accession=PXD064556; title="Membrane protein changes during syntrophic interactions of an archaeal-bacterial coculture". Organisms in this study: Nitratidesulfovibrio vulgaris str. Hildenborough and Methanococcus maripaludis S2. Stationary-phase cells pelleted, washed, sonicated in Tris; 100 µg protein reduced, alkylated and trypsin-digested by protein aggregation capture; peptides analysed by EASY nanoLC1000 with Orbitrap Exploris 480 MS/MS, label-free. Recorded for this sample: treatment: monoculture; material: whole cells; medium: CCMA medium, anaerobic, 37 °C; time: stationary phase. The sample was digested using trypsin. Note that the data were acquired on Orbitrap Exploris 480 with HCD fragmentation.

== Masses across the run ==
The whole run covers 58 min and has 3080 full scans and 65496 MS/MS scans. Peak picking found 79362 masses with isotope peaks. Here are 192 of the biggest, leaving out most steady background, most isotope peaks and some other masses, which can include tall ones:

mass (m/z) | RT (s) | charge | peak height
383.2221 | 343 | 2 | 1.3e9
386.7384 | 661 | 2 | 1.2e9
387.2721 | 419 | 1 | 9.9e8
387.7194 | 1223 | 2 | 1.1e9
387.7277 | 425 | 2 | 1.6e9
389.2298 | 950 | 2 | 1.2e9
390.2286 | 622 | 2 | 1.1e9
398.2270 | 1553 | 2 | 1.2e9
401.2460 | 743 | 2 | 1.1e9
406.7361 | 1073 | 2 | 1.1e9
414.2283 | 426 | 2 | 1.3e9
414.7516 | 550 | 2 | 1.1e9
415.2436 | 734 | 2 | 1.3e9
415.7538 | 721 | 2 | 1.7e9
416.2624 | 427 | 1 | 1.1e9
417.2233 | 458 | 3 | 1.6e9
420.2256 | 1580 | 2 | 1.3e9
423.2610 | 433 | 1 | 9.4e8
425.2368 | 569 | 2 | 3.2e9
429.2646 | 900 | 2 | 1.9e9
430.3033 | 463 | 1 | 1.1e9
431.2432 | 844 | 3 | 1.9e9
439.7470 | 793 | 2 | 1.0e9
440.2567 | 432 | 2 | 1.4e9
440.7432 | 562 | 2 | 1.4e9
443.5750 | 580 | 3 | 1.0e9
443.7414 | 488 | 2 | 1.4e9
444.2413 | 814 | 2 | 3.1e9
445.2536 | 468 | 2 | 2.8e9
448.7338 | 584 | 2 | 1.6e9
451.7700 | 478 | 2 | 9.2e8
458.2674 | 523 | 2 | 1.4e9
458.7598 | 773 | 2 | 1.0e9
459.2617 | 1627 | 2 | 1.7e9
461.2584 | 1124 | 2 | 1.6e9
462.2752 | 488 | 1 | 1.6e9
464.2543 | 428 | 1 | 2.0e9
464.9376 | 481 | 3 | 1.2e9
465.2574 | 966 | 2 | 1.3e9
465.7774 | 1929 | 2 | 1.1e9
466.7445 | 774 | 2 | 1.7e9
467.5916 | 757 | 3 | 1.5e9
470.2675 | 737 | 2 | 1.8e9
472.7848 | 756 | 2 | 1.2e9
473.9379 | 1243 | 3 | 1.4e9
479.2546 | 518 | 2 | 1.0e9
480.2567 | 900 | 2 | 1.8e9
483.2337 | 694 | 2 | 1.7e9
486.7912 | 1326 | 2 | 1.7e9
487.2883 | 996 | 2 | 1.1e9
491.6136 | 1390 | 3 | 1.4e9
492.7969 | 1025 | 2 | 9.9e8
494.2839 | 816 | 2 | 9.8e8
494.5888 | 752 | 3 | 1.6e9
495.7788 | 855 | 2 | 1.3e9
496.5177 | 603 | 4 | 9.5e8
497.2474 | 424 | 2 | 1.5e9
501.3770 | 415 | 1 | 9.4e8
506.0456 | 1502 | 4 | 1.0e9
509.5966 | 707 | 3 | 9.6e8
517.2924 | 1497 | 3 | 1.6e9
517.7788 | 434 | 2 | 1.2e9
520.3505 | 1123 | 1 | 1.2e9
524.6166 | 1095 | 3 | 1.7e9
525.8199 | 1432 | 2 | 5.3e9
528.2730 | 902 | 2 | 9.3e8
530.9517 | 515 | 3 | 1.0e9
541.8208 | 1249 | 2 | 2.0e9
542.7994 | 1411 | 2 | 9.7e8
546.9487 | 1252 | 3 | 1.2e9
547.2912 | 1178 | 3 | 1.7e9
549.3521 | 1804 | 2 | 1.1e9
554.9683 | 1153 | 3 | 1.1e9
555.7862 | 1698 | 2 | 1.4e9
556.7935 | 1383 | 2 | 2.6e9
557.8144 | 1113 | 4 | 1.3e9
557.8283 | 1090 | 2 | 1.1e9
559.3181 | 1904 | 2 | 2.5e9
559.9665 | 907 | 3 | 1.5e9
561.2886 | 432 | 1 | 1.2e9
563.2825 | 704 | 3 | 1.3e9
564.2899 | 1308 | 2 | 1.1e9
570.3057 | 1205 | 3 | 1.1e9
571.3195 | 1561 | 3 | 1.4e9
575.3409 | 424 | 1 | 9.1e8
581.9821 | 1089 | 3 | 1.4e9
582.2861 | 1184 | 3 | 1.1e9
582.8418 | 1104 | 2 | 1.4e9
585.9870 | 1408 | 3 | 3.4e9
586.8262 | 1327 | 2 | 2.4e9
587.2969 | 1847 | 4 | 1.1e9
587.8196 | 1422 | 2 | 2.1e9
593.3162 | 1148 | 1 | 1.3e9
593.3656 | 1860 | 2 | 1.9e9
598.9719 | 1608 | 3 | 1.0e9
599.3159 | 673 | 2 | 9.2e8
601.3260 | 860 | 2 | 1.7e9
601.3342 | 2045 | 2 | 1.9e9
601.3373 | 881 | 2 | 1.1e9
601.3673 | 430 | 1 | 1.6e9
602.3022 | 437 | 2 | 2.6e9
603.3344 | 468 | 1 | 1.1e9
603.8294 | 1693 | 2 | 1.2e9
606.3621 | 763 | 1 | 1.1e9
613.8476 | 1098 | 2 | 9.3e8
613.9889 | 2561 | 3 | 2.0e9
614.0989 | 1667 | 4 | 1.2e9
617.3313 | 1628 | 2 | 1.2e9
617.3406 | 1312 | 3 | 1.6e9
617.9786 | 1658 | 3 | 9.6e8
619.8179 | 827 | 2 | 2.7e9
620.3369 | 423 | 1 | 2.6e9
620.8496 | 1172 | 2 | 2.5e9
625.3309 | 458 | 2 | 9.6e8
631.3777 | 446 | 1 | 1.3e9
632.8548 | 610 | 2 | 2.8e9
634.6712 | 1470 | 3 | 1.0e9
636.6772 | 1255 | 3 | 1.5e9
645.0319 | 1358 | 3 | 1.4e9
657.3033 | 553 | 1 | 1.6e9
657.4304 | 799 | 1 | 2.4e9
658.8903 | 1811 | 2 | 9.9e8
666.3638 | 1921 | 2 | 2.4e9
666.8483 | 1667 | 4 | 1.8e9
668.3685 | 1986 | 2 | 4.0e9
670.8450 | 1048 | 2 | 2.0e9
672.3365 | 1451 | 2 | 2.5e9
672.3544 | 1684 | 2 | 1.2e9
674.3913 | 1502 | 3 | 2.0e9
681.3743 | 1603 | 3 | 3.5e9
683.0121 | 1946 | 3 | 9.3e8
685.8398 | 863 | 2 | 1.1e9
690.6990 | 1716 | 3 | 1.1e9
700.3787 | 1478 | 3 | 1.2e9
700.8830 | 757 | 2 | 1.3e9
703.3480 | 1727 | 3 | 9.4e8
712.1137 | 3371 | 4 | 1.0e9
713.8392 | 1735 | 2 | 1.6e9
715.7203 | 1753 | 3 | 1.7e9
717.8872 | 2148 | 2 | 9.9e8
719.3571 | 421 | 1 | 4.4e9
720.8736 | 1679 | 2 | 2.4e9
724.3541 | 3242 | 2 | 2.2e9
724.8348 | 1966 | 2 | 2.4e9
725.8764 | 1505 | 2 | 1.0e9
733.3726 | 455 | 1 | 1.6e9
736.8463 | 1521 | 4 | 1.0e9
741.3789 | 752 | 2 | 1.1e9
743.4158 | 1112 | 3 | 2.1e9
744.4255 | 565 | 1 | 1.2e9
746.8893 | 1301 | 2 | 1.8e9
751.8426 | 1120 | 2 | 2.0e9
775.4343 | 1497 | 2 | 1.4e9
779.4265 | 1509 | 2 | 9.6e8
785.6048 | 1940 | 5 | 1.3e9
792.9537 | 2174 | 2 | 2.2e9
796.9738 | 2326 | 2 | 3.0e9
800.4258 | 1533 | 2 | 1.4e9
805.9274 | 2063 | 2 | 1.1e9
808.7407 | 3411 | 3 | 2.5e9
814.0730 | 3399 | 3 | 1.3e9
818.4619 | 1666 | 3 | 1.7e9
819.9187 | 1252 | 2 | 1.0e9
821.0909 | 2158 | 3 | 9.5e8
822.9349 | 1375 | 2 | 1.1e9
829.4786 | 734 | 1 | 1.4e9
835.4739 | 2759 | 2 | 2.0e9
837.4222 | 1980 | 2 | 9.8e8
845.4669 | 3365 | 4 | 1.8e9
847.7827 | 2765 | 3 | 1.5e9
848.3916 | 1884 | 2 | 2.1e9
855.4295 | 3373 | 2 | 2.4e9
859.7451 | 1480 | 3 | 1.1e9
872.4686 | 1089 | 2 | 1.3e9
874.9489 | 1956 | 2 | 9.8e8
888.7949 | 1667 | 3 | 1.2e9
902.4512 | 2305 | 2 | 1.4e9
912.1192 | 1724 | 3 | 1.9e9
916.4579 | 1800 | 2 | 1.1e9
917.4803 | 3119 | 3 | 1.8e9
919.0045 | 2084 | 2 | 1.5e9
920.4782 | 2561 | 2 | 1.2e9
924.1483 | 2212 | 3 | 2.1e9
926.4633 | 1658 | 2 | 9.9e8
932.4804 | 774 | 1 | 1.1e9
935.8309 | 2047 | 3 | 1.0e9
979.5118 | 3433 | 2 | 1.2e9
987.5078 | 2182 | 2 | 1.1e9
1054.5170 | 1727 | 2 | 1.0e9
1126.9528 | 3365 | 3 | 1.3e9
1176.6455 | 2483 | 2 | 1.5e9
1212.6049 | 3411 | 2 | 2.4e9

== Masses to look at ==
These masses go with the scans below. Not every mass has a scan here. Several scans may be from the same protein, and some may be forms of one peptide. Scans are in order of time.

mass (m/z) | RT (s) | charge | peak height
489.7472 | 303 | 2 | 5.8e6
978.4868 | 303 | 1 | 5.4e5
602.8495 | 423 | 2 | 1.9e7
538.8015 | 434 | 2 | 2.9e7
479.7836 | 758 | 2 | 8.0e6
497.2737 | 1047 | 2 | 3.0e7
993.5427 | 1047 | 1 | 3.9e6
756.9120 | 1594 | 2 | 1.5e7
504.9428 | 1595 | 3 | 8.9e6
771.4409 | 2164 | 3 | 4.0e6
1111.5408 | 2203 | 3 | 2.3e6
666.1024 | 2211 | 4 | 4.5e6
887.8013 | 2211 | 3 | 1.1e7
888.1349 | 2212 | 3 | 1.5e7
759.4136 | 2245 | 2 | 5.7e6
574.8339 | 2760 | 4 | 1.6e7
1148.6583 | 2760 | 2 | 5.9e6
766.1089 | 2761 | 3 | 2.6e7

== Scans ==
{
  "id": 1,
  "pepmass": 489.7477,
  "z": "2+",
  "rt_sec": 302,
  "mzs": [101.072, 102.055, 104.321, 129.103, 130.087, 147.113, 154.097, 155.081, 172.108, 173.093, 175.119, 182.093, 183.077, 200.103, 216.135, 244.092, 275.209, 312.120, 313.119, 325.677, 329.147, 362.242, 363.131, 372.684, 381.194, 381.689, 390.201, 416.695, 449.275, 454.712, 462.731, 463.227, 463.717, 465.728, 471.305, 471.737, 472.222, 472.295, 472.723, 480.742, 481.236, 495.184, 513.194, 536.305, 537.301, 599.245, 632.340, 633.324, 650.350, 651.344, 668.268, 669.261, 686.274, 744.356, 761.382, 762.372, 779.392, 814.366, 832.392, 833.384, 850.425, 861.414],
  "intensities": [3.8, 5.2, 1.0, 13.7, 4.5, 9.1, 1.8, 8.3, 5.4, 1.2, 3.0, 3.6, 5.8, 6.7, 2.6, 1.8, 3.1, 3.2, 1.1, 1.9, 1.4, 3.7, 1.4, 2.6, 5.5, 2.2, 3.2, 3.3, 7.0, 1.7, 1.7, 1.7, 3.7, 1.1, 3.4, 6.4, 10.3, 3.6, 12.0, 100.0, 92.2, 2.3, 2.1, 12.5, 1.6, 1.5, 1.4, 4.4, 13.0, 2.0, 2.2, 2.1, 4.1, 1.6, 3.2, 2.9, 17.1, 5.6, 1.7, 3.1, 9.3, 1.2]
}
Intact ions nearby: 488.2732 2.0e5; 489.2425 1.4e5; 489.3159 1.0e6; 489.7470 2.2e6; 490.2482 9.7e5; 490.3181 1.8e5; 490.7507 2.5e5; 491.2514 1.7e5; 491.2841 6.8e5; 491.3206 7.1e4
Ions assigned:
m/z 147.113: y1+ +K
m/z 275.209: y2+ +K
m/z 362.242: y3+ +S
m/z 449.275: y4+ +S
m/z 536.305: y5+ +S
m/z 650.350: y6+ +N
m/z 325.677: y6++
m/z 779.392: y7+ +E
m/z 390.201: y7++
m/z 850.425: y8+ +A
m/z 200.103: b2+ +QA
m/z 329.147: b3+ +E
m/z 832.392: b8+
m/z 416.695: b8++
m/z 129.103: y1-H2O+
m/z 130.087: y1-NH3+
m/z 216.135: y4-H2O++
m/z 632.340: y6-H2O+
m/z 633.324: y6-NH3+
m/z 761.382: y7-H2O+
m/z 762.372: y7-NH3+
m/z 381.194: y7-H2O++
m/z 381.689: y7-NH3++
m/z 182.093: b2-H2O+
m/z 183.077: b2-NH3+
m/z 312.120: b3-NH3+
m/z 513.194: b5-NH3+
m/z 599.245: b6-H2O+
m/z 686.274: b7-H2O+
m/z 814.366: b8-H2O+
m/z 101.072: a1+
m/z 172.108: a2+
m/z 480.742: precursor-H2O++
m/z 481.236: precursor-NH3++
m/z 244.092: internal-EN
m/z 102.055: immonium E
Candidate: QAENSSSKK - almost certain, 99%
Protein: Chemotaxis protein CheA (cheA, Q6LYR1)

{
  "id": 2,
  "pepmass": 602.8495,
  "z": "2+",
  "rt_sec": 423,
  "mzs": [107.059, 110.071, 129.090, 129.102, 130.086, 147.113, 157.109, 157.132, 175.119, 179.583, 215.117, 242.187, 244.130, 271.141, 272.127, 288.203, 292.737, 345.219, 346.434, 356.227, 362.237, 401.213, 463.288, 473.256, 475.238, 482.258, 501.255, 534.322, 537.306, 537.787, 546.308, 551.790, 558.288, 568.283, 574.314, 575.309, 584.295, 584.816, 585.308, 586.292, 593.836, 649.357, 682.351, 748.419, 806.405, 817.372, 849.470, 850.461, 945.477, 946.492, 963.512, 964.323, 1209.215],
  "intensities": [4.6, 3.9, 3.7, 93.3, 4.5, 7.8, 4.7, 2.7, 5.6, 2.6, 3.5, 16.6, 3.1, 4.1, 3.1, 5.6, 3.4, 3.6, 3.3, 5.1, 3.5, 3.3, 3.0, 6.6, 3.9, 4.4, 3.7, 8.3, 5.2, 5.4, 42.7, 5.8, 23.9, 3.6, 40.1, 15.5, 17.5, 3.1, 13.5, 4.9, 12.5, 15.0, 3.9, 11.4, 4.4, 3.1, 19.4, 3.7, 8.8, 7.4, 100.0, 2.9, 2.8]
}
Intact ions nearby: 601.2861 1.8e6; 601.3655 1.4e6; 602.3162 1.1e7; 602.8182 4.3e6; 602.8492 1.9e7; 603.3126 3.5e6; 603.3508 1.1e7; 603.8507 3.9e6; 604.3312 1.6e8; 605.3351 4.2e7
Ions assigned:
m/z 147.113: y1+ +K
m/z 362.237: y3+ +SK
m/z 463.288: y4+ +T
m/z 534.322: y5+ +A
m/z 649.357: y6+ +D
m/z 748.419: y7+ +V
m/z 849.470: y8+ +T
m/z 963.512: y9+ +N
m/z 482.258: y9++
m/z 546.308: y10++ +K
m/z 242.187: b2+ +IK
m/z 356.227: b3+ +N
m/z 129.102: y1-H2O+
m/z 130.086: y1-NH3+
m/z 345.219: y3-NH3+
m/z 946.492: y9-NH3+
m/z 473.256: y9-H2O++
m/z 537.306: y10-H2O++
m/z 537.787: y10-NH3++
m/z 593.836: precursor-H2O++
Candidate: IKNTVDATSKK - almost certain, 99%
Protein: Chemotaxis protein CheA (cheA, Q6LYR1)

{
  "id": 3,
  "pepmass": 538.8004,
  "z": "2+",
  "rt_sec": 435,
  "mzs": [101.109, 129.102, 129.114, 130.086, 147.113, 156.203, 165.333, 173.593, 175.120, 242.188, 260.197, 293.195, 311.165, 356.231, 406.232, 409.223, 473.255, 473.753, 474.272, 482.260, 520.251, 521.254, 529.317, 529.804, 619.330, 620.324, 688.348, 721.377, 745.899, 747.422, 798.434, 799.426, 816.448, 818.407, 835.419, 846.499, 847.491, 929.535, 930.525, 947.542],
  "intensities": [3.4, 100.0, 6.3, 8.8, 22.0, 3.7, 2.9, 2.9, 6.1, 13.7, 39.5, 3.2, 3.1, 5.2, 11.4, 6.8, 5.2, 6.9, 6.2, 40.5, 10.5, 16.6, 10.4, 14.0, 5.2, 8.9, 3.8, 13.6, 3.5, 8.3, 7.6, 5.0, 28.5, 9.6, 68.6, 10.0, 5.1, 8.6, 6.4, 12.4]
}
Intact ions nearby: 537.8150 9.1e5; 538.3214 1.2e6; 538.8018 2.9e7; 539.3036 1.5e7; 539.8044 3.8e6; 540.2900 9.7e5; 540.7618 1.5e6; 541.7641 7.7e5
Relative to scan 2, this peptide measures about 128.10 Da lighter. Recurring here: that scan's b2+, b3+ and y1+. Moved by the same mass: that scan's y5+ to 406.232 (y4+ here), y6+ to 521.254 (y5+ here), y7+ to 620.324 (y6+ here), y8+ to 721.377 (y7+ here), y9+ to 835.419 (y8+ here).
Ions assigned:
m/z 147.113: y1+ +K
m/z 406.232: y4+ +ATS
m/z 521.254: y5+ +D
m/z 620.324: y6+ +V
m/z 721.377: y7+ +T
m/z 835.419: y8+ +N
m/z 482.260: y9++ +K
m/z 242.188: b2+ +IK
m/z 356.231: b3+ +N
m/z 129.102: y1-H2O+
m/z 130.086: y1-NH3+
m/z 473.255: y9-H2O++
m/z 473.753: y9-NH3++
m/z 529.804: precursor-H2O++
m/z 101.109: immonium K
Candidate: IKNTVDATSK - almost certain, 99%
Protein: Chemotaxis protein CheA (cheA, Q6LYR1)

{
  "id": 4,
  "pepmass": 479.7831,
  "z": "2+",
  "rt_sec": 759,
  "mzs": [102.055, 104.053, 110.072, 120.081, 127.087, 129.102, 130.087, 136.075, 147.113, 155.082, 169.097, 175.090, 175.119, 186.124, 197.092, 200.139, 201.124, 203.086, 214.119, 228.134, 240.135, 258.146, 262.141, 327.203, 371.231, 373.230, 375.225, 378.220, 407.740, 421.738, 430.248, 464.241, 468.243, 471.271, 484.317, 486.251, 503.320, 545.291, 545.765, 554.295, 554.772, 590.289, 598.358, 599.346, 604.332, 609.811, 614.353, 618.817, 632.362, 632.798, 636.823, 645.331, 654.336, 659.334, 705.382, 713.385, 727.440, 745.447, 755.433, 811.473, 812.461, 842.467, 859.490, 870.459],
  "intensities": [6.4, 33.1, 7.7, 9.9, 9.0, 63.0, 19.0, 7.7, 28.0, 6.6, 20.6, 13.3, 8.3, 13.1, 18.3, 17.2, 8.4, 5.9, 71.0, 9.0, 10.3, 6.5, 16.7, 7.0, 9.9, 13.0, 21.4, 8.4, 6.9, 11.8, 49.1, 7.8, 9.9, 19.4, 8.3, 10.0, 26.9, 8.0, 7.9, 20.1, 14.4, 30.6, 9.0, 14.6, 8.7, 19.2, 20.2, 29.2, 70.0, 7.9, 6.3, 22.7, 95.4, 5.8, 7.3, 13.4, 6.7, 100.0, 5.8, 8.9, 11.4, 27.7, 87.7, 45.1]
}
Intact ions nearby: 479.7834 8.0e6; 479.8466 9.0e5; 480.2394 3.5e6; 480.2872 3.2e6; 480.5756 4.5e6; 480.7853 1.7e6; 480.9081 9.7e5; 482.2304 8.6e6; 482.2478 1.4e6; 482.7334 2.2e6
Ions assigned:
m/z 147.113: y1+ +K
m/z 262.141: y2+ +D
m/z 375.225: y3+ +L
m/z 503.320: y4+ +K
m/z 632.362: y5+ +E
m/z 745.447: y6+ +I
m/z 373.230: y6++
m/z 859.490: y7+ +N
m/z 430.248: y7++
m/z 214.119: b2+ +VN
m/z 327.203: b3+ +I
m/z 812.461: b7+
m/z 129.102: y1-H2O+
m/z 130.087: y1-NH3+
m/z 614.353: y5-H2O+
m/z 727.440: y6-H2O+
m/z 842.467: y7-NH3+
m/z 421.738: y7-NH3++
m/z 197.092: b2-NH3+
m/z 186.124: a2+
m/z 471.271: precursor-NH3++
m/z 200.139: internal-NI-CO
m/z 228.134: internal-NI
m/z 240.135: internal-EK-H2O
m/z 258.146: internal-EK
m/z 371.231: internal-IEK
m/z 484.317: internal-IEKL
m/z 102.055: immonium E
Candidate: VNIEKLDK - almost certain, 99%
Protein: Chemotaxis protein CheA (cheA, Q6LYR1)

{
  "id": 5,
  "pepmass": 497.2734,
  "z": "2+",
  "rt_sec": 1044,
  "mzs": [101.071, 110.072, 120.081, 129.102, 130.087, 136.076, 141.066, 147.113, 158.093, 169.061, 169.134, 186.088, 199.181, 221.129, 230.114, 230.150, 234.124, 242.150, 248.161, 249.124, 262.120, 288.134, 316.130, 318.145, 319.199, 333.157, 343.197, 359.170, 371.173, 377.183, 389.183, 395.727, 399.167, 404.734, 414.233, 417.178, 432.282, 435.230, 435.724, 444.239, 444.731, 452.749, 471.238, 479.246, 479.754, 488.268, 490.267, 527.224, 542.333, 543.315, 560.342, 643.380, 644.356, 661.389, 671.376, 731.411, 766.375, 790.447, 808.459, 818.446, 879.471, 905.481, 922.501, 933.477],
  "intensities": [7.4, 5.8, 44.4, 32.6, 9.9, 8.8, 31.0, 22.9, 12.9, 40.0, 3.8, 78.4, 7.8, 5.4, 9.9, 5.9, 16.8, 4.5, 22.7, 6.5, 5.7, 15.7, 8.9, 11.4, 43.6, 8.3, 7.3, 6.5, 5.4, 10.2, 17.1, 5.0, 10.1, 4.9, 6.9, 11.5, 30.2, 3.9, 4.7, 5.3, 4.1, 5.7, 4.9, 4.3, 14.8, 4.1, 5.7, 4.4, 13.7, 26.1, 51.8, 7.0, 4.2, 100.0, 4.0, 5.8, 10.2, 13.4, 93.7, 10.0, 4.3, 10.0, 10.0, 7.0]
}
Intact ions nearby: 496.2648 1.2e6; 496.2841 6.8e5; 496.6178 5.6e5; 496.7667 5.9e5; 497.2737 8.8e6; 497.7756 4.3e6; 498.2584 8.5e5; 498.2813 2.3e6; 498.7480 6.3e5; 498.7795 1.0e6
Ions assigned:
m/z 147.113: y1+ +K
m/z 248.161: y2+ +T
m/z 319.199: y3+ +A
m/z 432.282: y4+ +I
m/z 560.342: y5+ +Q
m/z 661.389: y6+ +T
m/z 808.459: y7+ +F
m/z 404.734: y7++
m/z 922.501: y8+ +N
m/z 186.088: b2+ +AN
m/z 333.157: b3+ +F
m/z 129.102: y1-H2O+
m/z 130.087: y1-NH3+
m/z 230.150: y2-H2O+
m/z 542.333: y5-H2O+
m/z 543.315: y5-NH3+
m/z 643.380: y6-H2O+
m/z 644.356: y6-NH3+
m/z 790.447: y7-H2O+
m/z 395.727: y7-H2O++
m/z 905.481: y8-NH3+
m/z 452.749: y8-H2O++
m/z 169.061: b2-NH3+
m/z 316.130: b3-NH3+
m/z 417.178: b4-NH3+
m/z 158.093: a2+
m/z 488.268: precursor-H2O++
m/z 221.129: internal-FT-CO
m/z 230.114: internal-TQ
m/z 234.124: internal-NF-CO
m/z 242.150: internal-QI
m/z 249.124: internal-FT
m/z 262.120: internal-NF
m/z 343.197: internal-TQI
m/z 359.170: internal-FTQ-H2O
m/z 377.183: internal-FTQ
m/z 414.233: internal-TQIA
m/z 490.267: internal-FTQI
m/z 101.071: immonium Q
m/z 120.081: immonium F
Candidate: ANFTQIATK - almost certain, 99%
Protein: Chemotaxis protein CheA (cheA, Q6LYR1)

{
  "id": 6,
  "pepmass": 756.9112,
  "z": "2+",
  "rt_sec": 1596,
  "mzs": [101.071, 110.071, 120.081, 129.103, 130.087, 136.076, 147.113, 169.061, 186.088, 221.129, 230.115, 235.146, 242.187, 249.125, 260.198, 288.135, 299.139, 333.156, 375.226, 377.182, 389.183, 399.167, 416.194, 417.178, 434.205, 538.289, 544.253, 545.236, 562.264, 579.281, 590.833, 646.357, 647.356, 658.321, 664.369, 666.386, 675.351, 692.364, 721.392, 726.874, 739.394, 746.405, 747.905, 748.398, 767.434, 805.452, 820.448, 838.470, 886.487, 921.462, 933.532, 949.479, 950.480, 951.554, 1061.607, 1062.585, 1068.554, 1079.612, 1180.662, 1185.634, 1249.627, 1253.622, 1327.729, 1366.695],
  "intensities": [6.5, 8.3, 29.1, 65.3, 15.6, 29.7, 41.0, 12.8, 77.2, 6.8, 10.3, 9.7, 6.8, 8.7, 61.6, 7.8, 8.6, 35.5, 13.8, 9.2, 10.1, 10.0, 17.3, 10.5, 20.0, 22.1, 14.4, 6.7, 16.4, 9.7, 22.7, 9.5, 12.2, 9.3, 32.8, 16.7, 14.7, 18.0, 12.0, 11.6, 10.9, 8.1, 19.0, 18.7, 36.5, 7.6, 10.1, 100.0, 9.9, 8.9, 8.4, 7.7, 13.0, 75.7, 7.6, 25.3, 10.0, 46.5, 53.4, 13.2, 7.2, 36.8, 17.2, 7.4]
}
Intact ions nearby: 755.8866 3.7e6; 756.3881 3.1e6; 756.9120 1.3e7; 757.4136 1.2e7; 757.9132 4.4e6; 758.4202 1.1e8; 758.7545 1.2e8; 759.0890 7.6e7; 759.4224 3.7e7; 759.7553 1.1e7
Against scan 5, this peptide measures about 519.28 Da heavier. The peaks in common include that scan's b2+, b3+ and y1+. Shifted by that mass: scan 5's y2+ to 767.434 (y6+ here), y3+ to 838.470 (y7+ here), y4+ to 951.554 (y8+ here), y5+ to 1079.612 (y9+ here), y6+ to 1180.662 (y10+ here).
Ions assigned:
m/z 147.113: y1+ +K
m/z 260.198: y2+ +L
m/z 375.226: y3+ +D
m/z 538.289: y4+ +Y
m/z 666.386: y5+ +K
m/z 767.434: y6+ +T
m/z 838.470: y7+ +A
m/z 951.554: y8+ +I
m/z 1079.612: y9+ +Q
m/z 1180.662: y10+ +T
m/z 590.833: y10++
m/z 1327.729: y11+ +F
m/z 664.369: y11++
m/z 721.392: y12++ +N
m/z 186.088: b2+ +AN
m/z 333.156: b3+ +F
m/z 434.205: b4+ +T
m/z 562.264: b5+ +Q
m/z 675.351: b6+ +I
m/z 1253.622: b11+
m/z 1366.695: b12+ +L
m/z 129.103: y1-H2O+
m/z 130.087: y1-NH3+
m/z 242.187: y2-H2O+
m/z 1061.607: y9-H2O+
m/z 1062.585: y9-NH3+
m/z 169.061: b2-NH3+
m/z 416.194: b4-H2O+
m/z 417.178: b4-NH3+
m/z 544.253: b5-H2O+
m/z 545.236: b5-NH3+
m/z 658.321: b6-NH3+
m/z 647.356: a6+
m/z 747.905: precursor-H2O++
m/z 748.398: precursor-NH3++
m/z 221.129: internal-FT-CO
m/z 230.115: internal-TQ
m/z 249.125: internal-FT
m/z 377.182: internal-FTQ
m/z 101.071: immonium Q
m/z 120.081: immonium F
m/z 136.076: immonium Y
Candidate: ANFTQIATKYDLK - almost certain, 99%
Protein: Chemotaxis protein CheA (cheA, Q6LYR1)

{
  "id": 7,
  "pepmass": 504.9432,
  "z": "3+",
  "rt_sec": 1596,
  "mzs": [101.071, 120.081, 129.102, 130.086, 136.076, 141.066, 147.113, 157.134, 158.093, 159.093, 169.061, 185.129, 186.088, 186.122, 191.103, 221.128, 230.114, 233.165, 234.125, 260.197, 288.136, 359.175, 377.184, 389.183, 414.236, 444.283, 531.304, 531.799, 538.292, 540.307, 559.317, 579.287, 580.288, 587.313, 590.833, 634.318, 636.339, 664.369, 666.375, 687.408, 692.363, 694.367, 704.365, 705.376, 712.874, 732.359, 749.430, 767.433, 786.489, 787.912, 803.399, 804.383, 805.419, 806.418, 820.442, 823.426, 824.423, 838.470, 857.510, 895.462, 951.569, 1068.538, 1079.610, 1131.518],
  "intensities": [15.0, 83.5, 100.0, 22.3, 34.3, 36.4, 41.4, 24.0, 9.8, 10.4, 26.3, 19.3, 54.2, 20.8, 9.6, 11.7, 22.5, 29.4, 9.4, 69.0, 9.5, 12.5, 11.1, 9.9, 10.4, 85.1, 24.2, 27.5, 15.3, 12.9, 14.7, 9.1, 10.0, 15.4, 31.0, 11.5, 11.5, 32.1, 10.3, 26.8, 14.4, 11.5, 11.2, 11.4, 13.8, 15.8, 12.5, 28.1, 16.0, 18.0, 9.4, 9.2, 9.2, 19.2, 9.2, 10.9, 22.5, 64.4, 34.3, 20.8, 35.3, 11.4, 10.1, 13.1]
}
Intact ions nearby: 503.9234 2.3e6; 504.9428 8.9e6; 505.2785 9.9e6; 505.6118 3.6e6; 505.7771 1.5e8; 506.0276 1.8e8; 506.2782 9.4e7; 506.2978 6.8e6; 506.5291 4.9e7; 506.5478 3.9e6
The same neutral mass as scan 6, in a different charge state and at about the same time. Shared peaks include scan 6's y2+, y4+, y5+, y6+, y7+, y9+, y10++ and y11++.
Ions assigned:
m/z 147.113: y1+ +K
m/z 260.197: y2+ +L
m/z 538.292: y4+ +YD
m/z 666.375: y5+ +K
m/z 767.433: y6+ +T
m/z 838.470: y7+ +A
m/z 1079.610: y9+ +QI
m/z 540.307: y9++
m/z 590.833: y10++ +T
m/z 664.369: y11++ +F
m/z 186.088: b2+ +AN
m/z 129.102: y1-H2O+
m/z 130.086: y1-NH3+
m/z 531.304: y9-H2O++
m/z 531.799: y9-NH3++
m/z 712.874: y12-NH3++
m/z 169.061: b2-NH3+
m/z 158.093: a2+
m/z 157.134: internal-IA-CO
m/z 185.129: internal-IA
m/z 230.114: internal-TQ
m/z 359.175: internal-FTQ-H2O
m/z 377.184: internal-FTQ
m/z 414.236: internal-TQIA
m/z 101.071: immonium Q
m/z 120.081: immonium F
m/z 136.076: immonium Y
Candidate: ANFTQIATKYDLK - almost certain, 99%
Protein: Chemotaxis protein CheA (cheA, Q6LYR1)

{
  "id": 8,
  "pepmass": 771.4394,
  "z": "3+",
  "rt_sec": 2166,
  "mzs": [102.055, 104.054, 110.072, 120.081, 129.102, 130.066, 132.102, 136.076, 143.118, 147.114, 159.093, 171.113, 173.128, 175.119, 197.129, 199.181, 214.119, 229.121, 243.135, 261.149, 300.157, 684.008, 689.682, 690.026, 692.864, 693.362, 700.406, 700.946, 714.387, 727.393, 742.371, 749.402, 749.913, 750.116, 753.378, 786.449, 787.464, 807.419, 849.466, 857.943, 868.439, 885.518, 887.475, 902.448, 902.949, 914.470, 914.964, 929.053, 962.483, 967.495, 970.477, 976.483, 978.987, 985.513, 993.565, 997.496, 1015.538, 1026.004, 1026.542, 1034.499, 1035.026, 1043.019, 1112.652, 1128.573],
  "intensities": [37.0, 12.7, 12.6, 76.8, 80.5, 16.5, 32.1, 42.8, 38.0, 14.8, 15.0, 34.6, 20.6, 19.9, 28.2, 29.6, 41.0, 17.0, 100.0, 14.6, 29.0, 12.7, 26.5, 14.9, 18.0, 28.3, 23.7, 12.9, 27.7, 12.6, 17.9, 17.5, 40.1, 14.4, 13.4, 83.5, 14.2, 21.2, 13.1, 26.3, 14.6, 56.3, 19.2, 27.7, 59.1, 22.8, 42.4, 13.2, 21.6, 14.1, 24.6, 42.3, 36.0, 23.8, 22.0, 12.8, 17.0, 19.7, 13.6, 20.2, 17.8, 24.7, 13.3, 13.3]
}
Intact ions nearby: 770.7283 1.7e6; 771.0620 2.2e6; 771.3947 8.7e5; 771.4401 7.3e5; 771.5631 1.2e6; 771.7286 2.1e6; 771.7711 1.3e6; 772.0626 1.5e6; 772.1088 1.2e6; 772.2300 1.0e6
Ions assigned:
m/z 175.119: y1+ +R
m/z 786.449: y7+
m/z 885.518: y8+ +V
m/z 1112.652: y10+ +NL
m/z 929.053: y16++
m/z 993.565: y17++ +E
m/z 700.406: y18+++ +I
m/z 214.119: b2+ +VN
m/z 102.055: immonium E
m/z 104.054: immonium M
Candidate: VNIEKLDKLM(ox)NLVGEVVINR - highly likely, 90%
Protein: Chemotaxis protein CheA (cheA, Q6LYR1)

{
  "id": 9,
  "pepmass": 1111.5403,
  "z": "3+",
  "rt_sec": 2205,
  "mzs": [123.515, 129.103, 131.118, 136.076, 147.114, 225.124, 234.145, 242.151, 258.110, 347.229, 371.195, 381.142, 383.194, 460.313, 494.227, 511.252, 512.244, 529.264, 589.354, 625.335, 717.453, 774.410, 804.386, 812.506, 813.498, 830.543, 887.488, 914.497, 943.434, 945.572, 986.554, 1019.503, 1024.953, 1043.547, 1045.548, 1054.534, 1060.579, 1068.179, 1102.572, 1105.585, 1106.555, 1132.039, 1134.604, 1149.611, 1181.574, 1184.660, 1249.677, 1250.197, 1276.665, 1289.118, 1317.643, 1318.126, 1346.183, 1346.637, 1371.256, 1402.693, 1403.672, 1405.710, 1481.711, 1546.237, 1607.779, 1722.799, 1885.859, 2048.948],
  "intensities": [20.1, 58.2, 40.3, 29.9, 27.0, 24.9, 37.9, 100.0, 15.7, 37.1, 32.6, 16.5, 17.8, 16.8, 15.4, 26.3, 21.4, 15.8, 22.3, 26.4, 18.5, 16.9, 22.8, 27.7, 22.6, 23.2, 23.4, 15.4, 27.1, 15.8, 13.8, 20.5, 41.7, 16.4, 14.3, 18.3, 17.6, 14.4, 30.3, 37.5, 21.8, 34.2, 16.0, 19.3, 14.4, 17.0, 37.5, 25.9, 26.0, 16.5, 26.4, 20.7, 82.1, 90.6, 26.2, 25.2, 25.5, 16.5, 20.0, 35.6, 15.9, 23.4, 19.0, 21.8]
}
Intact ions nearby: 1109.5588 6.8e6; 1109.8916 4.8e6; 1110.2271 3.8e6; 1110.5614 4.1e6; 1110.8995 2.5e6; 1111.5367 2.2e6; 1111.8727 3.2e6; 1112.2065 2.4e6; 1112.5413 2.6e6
Ions assigned:
m/z 147.114: y1+ +K
m/z 234.145: y2+ +S
m/z 347.229: y3+ +I
m/z 460.313: y4+ +I
m/z 589.354: y5+ +E
m/z 717.453: y6+ +K
m/z 830.543: y7+ +I
m/z 945.572: y8+ +D
m/z 1060.579: y9+ +D
m/z 1276.665: y11+ +SE
m/z 1405.710: y12+ +E
m/z 1607.779: y14+ +SD
m/z 804.386: y14++
m/z 1722.799: y15+ +D
m/z 1885.859: y16+ +Y
m/z 943.434: y16++
m/z 2048.948: y17+ +Y
m/z 1024.953: y17++
m/z 1132.039: y19++ +TI
m/z 1181.574: y20++ +V
m/z 1289.118: y22++ +NT
m/z 1317.643: y23++ +G
m/z 1402.693: y25++ +LG
m/z 1481.711: y27++ +GT
m/z 1546.237: y28++ +E
m/z 242.151: b2+ +IQ
m/z 371.195: b3+ +E
m/z 529.264: b5+ +GT
m/z 129.103: y1-H2O+
m/z 813.498: y7-NH3+
m/z 1043.547: y9-NH3+
m/z 225.124: b2-NH3+
m/z 511.252: b5-H2O+
m/z 512.244: b5-NH3+
m/z 258.110: internal-QE
m/z 136.076: immonium Y
Candidate: IQEGTLGGNTVTIYYDSDESEDDIKEIISK - almost certain, 99%
Protein: Chemotaxis protein CheA (cheA, Q6LYR1)

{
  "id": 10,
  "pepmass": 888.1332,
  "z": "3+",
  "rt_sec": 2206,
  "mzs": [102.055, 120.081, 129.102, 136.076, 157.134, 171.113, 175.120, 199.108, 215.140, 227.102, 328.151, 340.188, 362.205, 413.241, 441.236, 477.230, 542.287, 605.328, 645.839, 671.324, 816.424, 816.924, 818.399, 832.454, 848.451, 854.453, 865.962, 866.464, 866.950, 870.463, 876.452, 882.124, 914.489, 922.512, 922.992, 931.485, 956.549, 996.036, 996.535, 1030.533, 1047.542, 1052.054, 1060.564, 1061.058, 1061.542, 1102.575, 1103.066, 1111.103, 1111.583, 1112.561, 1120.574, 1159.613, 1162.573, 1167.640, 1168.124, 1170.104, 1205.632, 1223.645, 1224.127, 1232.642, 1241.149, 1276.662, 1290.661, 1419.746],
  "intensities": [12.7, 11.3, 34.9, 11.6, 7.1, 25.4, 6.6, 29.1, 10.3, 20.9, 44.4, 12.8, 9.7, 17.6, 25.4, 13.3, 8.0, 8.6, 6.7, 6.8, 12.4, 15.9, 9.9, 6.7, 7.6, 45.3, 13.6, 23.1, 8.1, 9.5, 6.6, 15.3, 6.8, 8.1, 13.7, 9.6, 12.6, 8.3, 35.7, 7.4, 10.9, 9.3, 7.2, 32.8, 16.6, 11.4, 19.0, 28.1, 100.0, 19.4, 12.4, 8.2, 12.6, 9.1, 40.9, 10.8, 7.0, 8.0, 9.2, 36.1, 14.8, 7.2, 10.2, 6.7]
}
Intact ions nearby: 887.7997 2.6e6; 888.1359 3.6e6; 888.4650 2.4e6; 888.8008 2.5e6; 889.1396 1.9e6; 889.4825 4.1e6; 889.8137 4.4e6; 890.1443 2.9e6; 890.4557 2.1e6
Ions assigned:
m/z 362.205: y3+ +NTK
m/z 477.230: y4+ +D
m/z 605.328: y5+ +K
m/z 832.454: y7+ +NL
m/z 1047.542: y9+ +TN
m/z 1162.573: y10+ +D
m/z 1290.661: y11+ +K
m/z 645.839: y11++
m/z 816.924: y14++ +N(deam)VQ
m/z 866.464: y15++ +V
m/z 922.992: y16++ +L
m/z 996.535: y17++ +F
m/z 1061.058: y18++ +E
m/z 1111.583: y19++ +T
m/z 1168.124: y20++ +I
m/z 1232.642: y21++ +E
m/z 199.108: b2+ +TP
m/z 328.151: b3+ +E
m/z 441.236: b4+ +I
m/z 542.287: b5+ +T
m/z 671.324: b6+ +E
m/z 818.399: b7+ +F
m/z 931.485: b8+ +L
m/z 1030.533: b9+ +V
m/z 129.102: y1-H2O+
m/z 914.489: y16-NH3++
m/z 1052.054: y18-H2O++
m/z 1102.575: y19-H2O++
m/z 1103.066: y19-NH3++
m/z 1159.613: y20-NH3++
m/z 1223.645: y21-H2O++
m/z 1224.127: y21-NH3++
m/z 171.113: a2+
m/z 413.241: a4+
m/z 882.124: precursor-H2O+++
m/z 215.140: internal-IT
m/z 227.102: internal-PE
m/z 340.188: internal-PEI
m/z 102.055: immonium E
m/z 120.081: immonium F
Candidate: TPEITEFLVN(deam)VQKDTNNLKDNTK - about even, 50% or TPEITEFLVNVQ(deam)KDTNNLKDNTK - less likely, 35% or TPEITEFLVNVQKDTNNLKDNTK at M+1 - less likely, 10%
Protein: Chemotaxis protein CheA (cheA, Q6LYR1)

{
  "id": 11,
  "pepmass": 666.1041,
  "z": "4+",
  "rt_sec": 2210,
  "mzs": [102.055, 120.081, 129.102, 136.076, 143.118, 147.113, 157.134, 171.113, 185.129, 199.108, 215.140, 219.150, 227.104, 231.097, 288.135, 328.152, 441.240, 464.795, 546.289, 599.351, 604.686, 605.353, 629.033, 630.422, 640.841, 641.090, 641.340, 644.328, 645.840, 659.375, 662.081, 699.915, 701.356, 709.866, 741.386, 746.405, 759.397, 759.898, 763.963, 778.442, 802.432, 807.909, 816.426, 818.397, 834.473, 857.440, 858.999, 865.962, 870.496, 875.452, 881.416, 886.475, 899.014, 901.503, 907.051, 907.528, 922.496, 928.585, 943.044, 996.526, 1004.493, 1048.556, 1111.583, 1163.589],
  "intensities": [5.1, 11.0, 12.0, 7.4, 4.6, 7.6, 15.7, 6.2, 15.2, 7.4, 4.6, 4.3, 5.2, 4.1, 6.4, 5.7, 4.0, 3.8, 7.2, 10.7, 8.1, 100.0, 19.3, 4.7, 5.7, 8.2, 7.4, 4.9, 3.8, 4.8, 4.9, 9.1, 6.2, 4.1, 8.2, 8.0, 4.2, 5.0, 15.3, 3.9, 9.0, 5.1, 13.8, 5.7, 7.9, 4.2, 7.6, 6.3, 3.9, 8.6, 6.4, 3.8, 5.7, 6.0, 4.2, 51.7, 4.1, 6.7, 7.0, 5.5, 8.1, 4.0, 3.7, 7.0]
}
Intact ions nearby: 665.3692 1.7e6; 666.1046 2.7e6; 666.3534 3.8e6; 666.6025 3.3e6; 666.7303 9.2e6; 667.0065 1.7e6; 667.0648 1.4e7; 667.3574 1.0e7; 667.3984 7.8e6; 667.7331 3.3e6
Ions assigned:
m/z 147.113: y1+ +K
m/z 645.840: y11++
m/z 709.866: y12++ +Q
m/z 759.397: y13++ +V
m/z 816.426: y14++ +N
m/z 865.962: y15++ +V
m/z 922.496: y16++ +L
m/z 640.841: y22++++
m/z 199.108: b2+ +TP
m/z 328.152: b3+ +E
m/z 441.240: b4+ +I
m/z 818.397: b7+ +TEF
m/z 807.909: b14++
m/z 129.102: y1-H2O+
m/z 701.356: y12-NH3++
m/z 857.440: y15-NH3++
m/z 171.113: a2+
m/z 102.055: immonium E
m/z 120.081: immonium F
m/z 641.090: y22++++ 13C
m/z 641.340: y22++++ 13C2
m/z 759.898: y13++ 13C
Candidate: TPEITEFLVNVQKDTNNLKDNTK - almost certain, 99%
Protein: Chemotaxis protein CheA (cheA, Q6LYR1)

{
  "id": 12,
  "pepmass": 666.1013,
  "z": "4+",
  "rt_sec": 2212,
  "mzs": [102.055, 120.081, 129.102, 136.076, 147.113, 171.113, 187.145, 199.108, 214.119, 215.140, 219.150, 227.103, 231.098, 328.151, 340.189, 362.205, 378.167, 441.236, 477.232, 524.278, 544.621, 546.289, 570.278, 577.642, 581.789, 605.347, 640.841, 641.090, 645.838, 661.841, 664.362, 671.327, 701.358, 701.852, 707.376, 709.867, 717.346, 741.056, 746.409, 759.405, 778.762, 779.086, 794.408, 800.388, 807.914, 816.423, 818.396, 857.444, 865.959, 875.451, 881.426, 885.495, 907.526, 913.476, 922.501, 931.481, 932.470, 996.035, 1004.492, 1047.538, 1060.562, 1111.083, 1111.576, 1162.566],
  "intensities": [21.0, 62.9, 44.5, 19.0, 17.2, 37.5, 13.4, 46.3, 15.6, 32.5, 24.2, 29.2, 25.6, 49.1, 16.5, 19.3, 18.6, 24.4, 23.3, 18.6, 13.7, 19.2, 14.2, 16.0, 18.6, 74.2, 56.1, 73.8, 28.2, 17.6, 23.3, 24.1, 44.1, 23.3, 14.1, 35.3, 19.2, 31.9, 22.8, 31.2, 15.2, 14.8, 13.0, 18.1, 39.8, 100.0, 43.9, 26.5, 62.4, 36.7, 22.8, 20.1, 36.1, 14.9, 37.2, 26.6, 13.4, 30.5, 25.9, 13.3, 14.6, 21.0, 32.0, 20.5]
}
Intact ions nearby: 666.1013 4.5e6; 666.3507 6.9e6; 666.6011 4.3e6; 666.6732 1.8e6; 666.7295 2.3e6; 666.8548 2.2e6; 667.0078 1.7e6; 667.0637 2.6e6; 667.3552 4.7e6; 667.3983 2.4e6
The same precursor as scan 11 and at about the same time. Recurring here: that scan's y1+, y11++, y12++, y13++, y14++, y15++, y16++ and y22++++.
Ions assigned:
m/z 147.113: y1+ +K
m/z 362.205: y3+ +NT
m/z 477.232: y4+ +D
m/z 1047.538: y9+
m/z 524.278: y9++
m/z 1162.566: y10+ +D
m/z 581.789: y10++
m/z 645.838: y11++ +K
m/z 709.867: y12++ +Q
m/z 759.405: y13++ +V
m/z 816.423: y14++ +N
m/z 544.621: y14+++
m/z 865.959: y15++ +V
m/z 577.642: y15+++
m/z 922.501: y16++ +L
m/z 996.035: y17++ +F
m/z 664.362: y17+++
m/z 1060.562: y18++ +E
m/z 707.376: y18+++
m/z 1111.083: y19++ +T
m/z 741.056: y19+++
m/z 640.841: y22++++ +PEI
m/z 199.108: b2+ +TP
m/z 328.151: b3+ +E
m/z 441.236: b4+ +I
m/z 671.327: b6+ +TE
m/z 818.396: b7+ +F
m/z 931.481: b8+ +L
m/z 129.102: y1-H2O+
m/z 701.358: y12-NH3++
m/z 857.444: y15-NH3++
m/z 800.388: b7-H2O+
m/z 913.476: b8-H2O+
m/z 171.113: a2+
m/z 661.841: precursor-NH3++++
m/z 187.145: internal-IT-CO
m/z 214.119: internal-VN
m/z 215.140: internal-IT
m/z 227.103: internal-PE
m/z 231.098: internal-TE
m/z 340.189: internal-PEI
m/z 378.167: internal-TEF
m/z 570.278: internal-PEITE
m/z 717.346: internal-PEITEF
m/z 102.055: immonium E
m/z 120.081: immonium F
m/z 641.090: y22++++ 13C
m/z 1111.576: y19++ 13C
Candidate: TPEITEFLVNVQKDTNNLKDNTK - almost certain, 99%
Protein: Chemotaxis protein CheA (cheA, Q6LYR1)

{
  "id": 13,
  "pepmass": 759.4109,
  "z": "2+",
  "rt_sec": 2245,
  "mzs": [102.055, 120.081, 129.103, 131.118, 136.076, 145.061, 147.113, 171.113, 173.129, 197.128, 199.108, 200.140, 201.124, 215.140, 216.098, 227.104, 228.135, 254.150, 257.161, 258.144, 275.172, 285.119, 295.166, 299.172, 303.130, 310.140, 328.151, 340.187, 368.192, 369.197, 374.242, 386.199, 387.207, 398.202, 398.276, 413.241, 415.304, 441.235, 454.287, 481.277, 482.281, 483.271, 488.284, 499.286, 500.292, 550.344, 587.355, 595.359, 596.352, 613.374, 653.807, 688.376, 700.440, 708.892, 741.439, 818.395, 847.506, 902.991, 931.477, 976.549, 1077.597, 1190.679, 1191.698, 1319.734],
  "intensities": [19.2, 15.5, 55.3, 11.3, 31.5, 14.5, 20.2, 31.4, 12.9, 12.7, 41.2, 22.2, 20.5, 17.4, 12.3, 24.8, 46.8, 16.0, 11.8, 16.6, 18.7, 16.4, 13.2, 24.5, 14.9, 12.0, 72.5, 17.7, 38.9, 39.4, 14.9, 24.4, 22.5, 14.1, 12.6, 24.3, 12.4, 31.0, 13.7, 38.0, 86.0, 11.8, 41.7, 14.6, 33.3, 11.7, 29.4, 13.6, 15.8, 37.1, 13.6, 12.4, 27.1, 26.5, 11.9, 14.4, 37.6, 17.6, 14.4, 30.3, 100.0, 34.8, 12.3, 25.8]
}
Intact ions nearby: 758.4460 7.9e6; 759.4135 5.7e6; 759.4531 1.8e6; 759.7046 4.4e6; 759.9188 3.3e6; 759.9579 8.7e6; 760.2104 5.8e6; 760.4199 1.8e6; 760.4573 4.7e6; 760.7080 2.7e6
Relative to scan 12, this peptide measures about 1143.57 Da lighter. The peaks in common include scan 12's b2+, b3+, b4+, b7+, b8+ and y1+.
Ions assigned:
m/z 147.113: y1+ +K
m/z 275.172: y2+ +Q
m/z 374.242: y3+ +V
m/z 488.284: y4+ +N
m/z 587.355: y5+ +V
m/z 700.440: y6+ +L
m/z 847.506: y7+ +F
m/z 976.549: y8+ +E
m/z 1077.597: y9+ +T
m/z 1190.679: y10+ +I
m/z 1319.734: y11+ +E
m/z 708.892: y12++ +P
m/z 199.108: b2+ +TP
m/z 328.151: b3+ +E
m/z 441.235: b4+ +I
m/z 818.395: b7+ +TEF
m/z 931.477: b8+ +L
m/z 129.103: y1-H2O+
m/z 257.161: y2-H2O+
m/z 258.144: y2-NH3+
m/z 310.140: b3-H2O+
m/z 171.113: a2+
m/z 413.241: a4+
m/z 197.128: internal-IT-H2O
m/z 200.140: internal-VQ-CO
m/z 215.140: internal-IT
m/z 227.104: internal-PE
m/z 228.135: internal-VQ
m/z 340.187: internal-PEI
m/z 102.055: immonium E
m/z 120.081: immonium F
Candidate: TPEITEFLVNVQK - highly likely, 90%
Protein: Chemotaxis protein CheA (cheA, Q6LYR1)

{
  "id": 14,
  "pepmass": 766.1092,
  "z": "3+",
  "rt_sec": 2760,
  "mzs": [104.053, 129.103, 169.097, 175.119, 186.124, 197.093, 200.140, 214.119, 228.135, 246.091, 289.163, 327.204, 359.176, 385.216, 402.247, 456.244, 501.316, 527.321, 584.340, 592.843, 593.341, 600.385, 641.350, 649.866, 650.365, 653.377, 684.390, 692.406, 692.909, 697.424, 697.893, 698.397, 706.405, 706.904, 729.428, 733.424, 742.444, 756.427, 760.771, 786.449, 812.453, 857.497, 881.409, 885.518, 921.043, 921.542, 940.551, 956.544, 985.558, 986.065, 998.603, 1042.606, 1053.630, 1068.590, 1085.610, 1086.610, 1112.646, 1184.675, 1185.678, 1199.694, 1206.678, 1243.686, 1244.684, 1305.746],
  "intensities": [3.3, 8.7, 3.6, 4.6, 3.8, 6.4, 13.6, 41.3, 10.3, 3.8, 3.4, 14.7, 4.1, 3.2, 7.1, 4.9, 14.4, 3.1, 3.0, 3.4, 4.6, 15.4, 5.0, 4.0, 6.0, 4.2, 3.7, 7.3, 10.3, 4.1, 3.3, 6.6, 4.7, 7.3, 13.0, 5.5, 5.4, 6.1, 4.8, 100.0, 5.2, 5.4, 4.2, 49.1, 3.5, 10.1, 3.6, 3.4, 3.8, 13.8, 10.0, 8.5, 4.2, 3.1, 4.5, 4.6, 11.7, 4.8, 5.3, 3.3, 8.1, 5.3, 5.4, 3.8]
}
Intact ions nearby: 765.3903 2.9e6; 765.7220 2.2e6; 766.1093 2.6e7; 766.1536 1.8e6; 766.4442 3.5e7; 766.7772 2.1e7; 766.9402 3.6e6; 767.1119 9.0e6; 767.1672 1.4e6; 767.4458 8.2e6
Compared with scan 8, the neutral mass is about 15.99 Da lighter. The peaks in common include that scan's b2+, y1+, y7+, y8+ and y10+. Moved by the same mass, divided by the ion's charge: scan 8's y16++ to 921.043, y17++ to 985.558.
Ions assigned:
m/z 175.119: y1+ +R
m/z 289.163: y2+ +N
m/z 402.247: y3+ +I
m/z 501.316: y4+ +V
m/z 600.385: y5+ +V
m/z 729.428: y6+ +E
m/z 786.449: y7+ +G
m/z 885.518: y8+ +V
m/z 998.603: y9+ +L
m/z 1112.646: y10+ +N
m/z 1243.686: y11+ +M
m/z 921.043: y16++
m/z 985.558: y17++ +E
m/z 214.119: b2+ +VN
m/z 327.204: b3+ +I
m/z 456.244: b4+ +E
m/z 584.340: b5+ +K
m/z 697.424: b6+ +L
m/z 812.453: b7+ +D
m/z 940.551: b8+ +K
m/z 1053.630: b9+ +L
m/z 527.321: b9++
m/z 1184.675: b10+ +M
m/z 592.843: b10++
m/z 649.866: b11++ +N
m/z 706.405: b12++ +L
m/z 385.216: y3-NH3+
m/z 197.093: b2-NH3+
m/z 641.350: b11-NH3++
m/z 697.893: b12-NH3++
m/z 186.124: a2+
m/z 200.140: internal-NI-CO
m/z 228.135: internal-NI
m/z 246.091: internal-MN
m/z 359.176: internal-LMN
m/z 104.053: immonium M
m/z 593.341: b10++ 13C
m/z 650.365: b11++ 13C
m/z 706.904: b12++ 13C
m/z 1185.678: b10+ 13C
m/z 1244.684: y11+ 13C
Candidate: VNIEKLDKLMNLVGEVVINR - almost certain, 99%
Protein: Chemotaxis protein CheA (cheA, Q6LYR1)

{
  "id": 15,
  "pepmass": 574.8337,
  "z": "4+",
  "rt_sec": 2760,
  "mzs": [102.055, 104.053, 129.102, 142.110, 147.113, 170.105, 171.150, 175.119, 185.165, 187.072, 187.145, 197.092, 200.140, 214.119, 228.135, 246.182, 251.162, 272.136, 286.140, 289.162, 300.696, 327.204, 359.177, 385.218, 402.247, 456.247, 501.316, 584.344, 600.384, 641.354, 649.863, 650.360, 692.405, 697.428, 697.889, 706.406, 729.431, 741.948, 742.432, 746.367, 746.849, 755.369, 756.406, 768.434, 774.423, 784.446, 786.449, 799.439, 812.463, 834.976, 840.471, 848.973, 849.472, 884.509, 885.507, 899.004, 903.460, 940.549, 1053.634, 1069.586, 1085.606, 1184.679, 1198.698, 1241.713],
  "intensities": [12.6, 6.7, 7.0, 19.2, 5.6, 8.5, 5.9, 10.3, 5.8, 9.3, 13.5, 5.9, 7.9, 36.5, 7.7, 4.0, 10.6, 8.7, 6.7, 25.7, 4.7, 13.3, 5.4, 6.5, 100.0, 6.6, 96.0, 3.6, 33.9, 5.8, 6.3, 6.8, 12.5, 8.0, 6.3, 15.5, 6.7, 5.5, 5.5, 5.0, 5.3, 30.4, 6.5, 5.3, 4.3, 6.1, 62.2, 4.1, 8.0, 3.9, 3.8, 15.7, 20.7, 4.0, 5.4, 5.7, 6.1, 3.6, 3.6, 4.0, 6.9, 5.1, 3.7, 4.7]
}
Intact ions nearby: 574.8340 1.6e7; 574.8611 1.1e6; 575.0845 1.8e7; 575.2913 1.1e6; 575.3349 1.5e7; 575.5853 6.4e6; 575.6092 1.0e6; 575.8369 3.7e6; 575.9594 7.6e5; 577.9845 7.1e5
The same neutral mass as scan 14, in a different charge state and at about the same time. The peaks in common include scan 14's b12++, y1+, y2+, y3+, y4+, y5+, y6+ and y7+.
Ions assigned:
m/z 175.119: y1+ +R
m/z 289.162: y2+ +N
m/z 402.247: y3+ +I
m/z 501.316: y4+ +V
m/z 251.162: y4++
m/z 600.384: y5+ +V
m/z 300.696: y5++
m/z 729.431: y6+ +E
m/z 786.449: y7+ +G
m/z 214.119: b2+ +VN
m/z 327.204: b3+ +I
m/z 456.247: b4+ +E
m/z 584.344: b5+ +K
m/z 697.428: b6+ +L
m/z 940.549: b8+ +DK
m/z 1053.634: b9+ +L
m/z 1184.679: b10+ +M
m/z 649.863: b11++ +N
m/z 706.406: b12++ +L
m/z 784.446: b14++ +VG
m/z 848.973: b15++ +E
m/z 272.136: y2-NH3+
m/z 385.218: y3-NH3+
m/z 768.434: y7-H2O+
m/z 197.092: b2-NH3+
m/z 641.354: b11-NH3++
m/z 697.889: b12-NH3++
m/z 187.072: internal-GE
m/z 200.140: internal-NI-CO
m/z 228.135: internal-NI
m/z 286.140: internal-VGE
m/z 359.177: internal-LMN
m/z 102.055: immonium E
m/z 104.053: immonium M
m/z 650.360: b11++ 13C
m/z 849.472: b15++ 13C
Candidate: VNIEKLDKLMNLVGEVVINR - almost certain, 99%
Protein: Chemotaxis protein CheA (cheA, Q6LYR1)

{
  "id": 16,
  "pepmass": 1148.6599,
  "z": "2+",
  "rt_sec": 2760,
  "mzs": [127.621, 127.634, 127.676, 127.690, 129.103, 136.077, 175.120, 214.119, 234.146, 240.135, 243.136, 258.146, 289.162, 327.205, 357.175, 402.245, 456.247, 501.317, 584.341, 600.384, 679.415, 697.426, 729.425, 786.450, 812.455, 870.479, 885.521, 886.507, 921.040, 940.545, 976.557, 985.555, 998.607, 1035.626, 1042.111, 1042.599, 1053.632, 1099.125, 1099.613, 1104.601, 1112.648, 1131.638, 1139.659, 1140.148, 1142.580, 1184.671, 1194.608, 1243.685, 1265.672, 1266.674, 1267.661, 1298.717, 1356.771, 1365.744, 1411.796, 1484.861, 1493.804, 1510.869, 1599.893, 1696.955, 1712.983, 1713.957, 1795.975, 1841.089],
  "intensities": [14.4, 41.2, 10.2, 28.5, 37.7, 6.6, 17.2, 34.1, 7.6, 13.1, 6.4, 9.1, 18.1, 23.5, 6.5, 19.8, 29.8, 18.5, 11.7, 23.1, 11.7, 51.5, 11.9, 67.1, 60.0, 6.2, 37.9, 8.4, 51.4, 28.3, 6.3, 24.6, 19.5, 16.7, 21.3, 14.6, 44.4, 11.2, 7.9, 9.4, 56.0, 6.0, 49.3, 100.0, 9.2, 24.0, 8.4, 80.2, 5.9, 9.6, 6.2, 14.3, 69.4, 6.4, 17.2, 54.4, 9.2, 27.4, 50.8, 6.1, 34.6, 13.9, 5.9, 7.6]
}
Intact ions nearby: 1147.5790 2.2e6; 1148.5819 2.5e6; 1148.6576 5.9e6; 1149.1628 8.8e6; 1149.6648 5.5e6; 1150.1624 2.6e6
Same neutral mass as scan 15, in a different charge state and at about the same time. Recurring here: scan 15's b10+, y1+, y2+, y3+, y4+, y5+, y6+ and y7+.
Ions assigned:
m/z 175.120: y1+ +R
m/z 289.162: y2+ +N
m/z 402.245: y3+ +I
m/z 501.317: y4+ +V
m/z 600.384: y5+ +V
m/z 729.425: y6+ +E
m/z 786.450: y7+ +G
m/z 885.521: y8+ +V
m/z 998.607: y9+ +L
m/z 1112.648: y10+ +N
m/z 1243.685: y11+ +M
m/z 1356.771: y12+ +L
m/z 1484.861: y13+ +K
m/z 1599.893: y14+ +D
m/z 1712.983: y15+ +L
m/z 1841.089: y16+ +K
m/z 921.040: y16++
m/z 985.555: y17++ +E
m/z 1042.111: y18++ +I
m/z 1099.125: y19++ +N
m/z 214.119: b2+ +VN
m/z 327.205: b3+ +I
m/z 456.247: b4+ +E
m/z 584.341: b5+ +K
m/z 697.426: b6+ +L
m/z 812.455: b7+ +D
m/z 940.545: b8+ +K
m/z 1053.632: b9+ +L
m/z 1184.671: b10+ +M
m/z 1298.717: b11+ +N
m/z 1411.796: b12+ +L
m/z 1510.869: b13+ +V
m/z 1696.955: b15+ +GE
m/z 976.557: y17-H2O++
m/z 679.415: b6-H2O+
m/z 1035.626: b9-H2O+
m/z 1139.659: precursor-H2O++
m/z 1140.148: precursor-NH3++
m/z 240.135: internal-EK-H2O
m/z 243.136: internal-IE
m/z 258.146: internal-EK
m/z 357.175: internal-NIE
Candidate: VNIEKLDKLMNLVGEVVINR - almost certain, 99%
Protein: Chemotaxis protein CheA (cheA, Q6LYR1)

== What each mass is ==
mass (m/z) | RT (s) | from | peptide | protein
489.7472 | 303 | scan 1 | QAENSSSKK | cheA
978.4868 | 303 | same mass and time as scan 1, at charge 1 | QAENSSSKK | cheA
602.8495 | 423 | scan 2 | IKNTVDATSKK | cheA
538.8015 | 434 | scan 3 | IKNTVDATSK | cheA
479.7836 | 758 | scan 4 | VNIEKLDK | cheA
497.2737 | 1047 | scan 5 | ANFTQIATK | cheA
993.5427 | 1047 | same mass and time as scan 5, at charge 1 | ANFTQIATK | cheA
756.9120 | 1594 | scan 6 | ANFTQIATKYDLK | cheA
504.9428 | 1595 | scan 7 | ANFTQIATKYDLK | cheA
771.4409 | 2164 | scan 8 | VNIEKLDKLM(ox)NLVGEVVINR | cheA
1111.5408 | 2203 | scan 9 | IQEGTLGGNTVTIYYDSDESEDDIKEIISK | cheA
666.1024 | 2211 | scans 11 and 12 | TPEITEFLVNVQKDTNNLKDNTK | cheA
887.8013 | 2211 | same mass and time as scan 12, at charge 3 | TPEITEFLVNVQKDTNNLKDNTK | cheA
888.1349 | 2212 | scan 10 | TPEITEFLVN(deam)VQKDTNNLKDNTK (modification uncertain) | cheA
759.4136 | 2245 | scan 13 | TPEITEFLVNVQK | cheA
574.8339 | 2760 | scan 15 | VNIEKLDKLMNLVGEVVINR | cheA
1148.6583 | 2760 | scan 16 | VNIEKLDKLMNLVGEVVINR | cheA
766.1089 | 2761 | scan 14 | VNIEKLDKLMNLVGEVVINR | cheA

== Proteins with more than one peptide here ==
- Scans 1, 2, 3, 4, 5, 6, 7, 8, 9, 10, 11, 12, 13, 14, 15 and 16: 10 peptides of Chemotaxis protein CheA (cheA, Q6LYR1). These scans cover residues 470-542 and 548-580 of its 920 residues.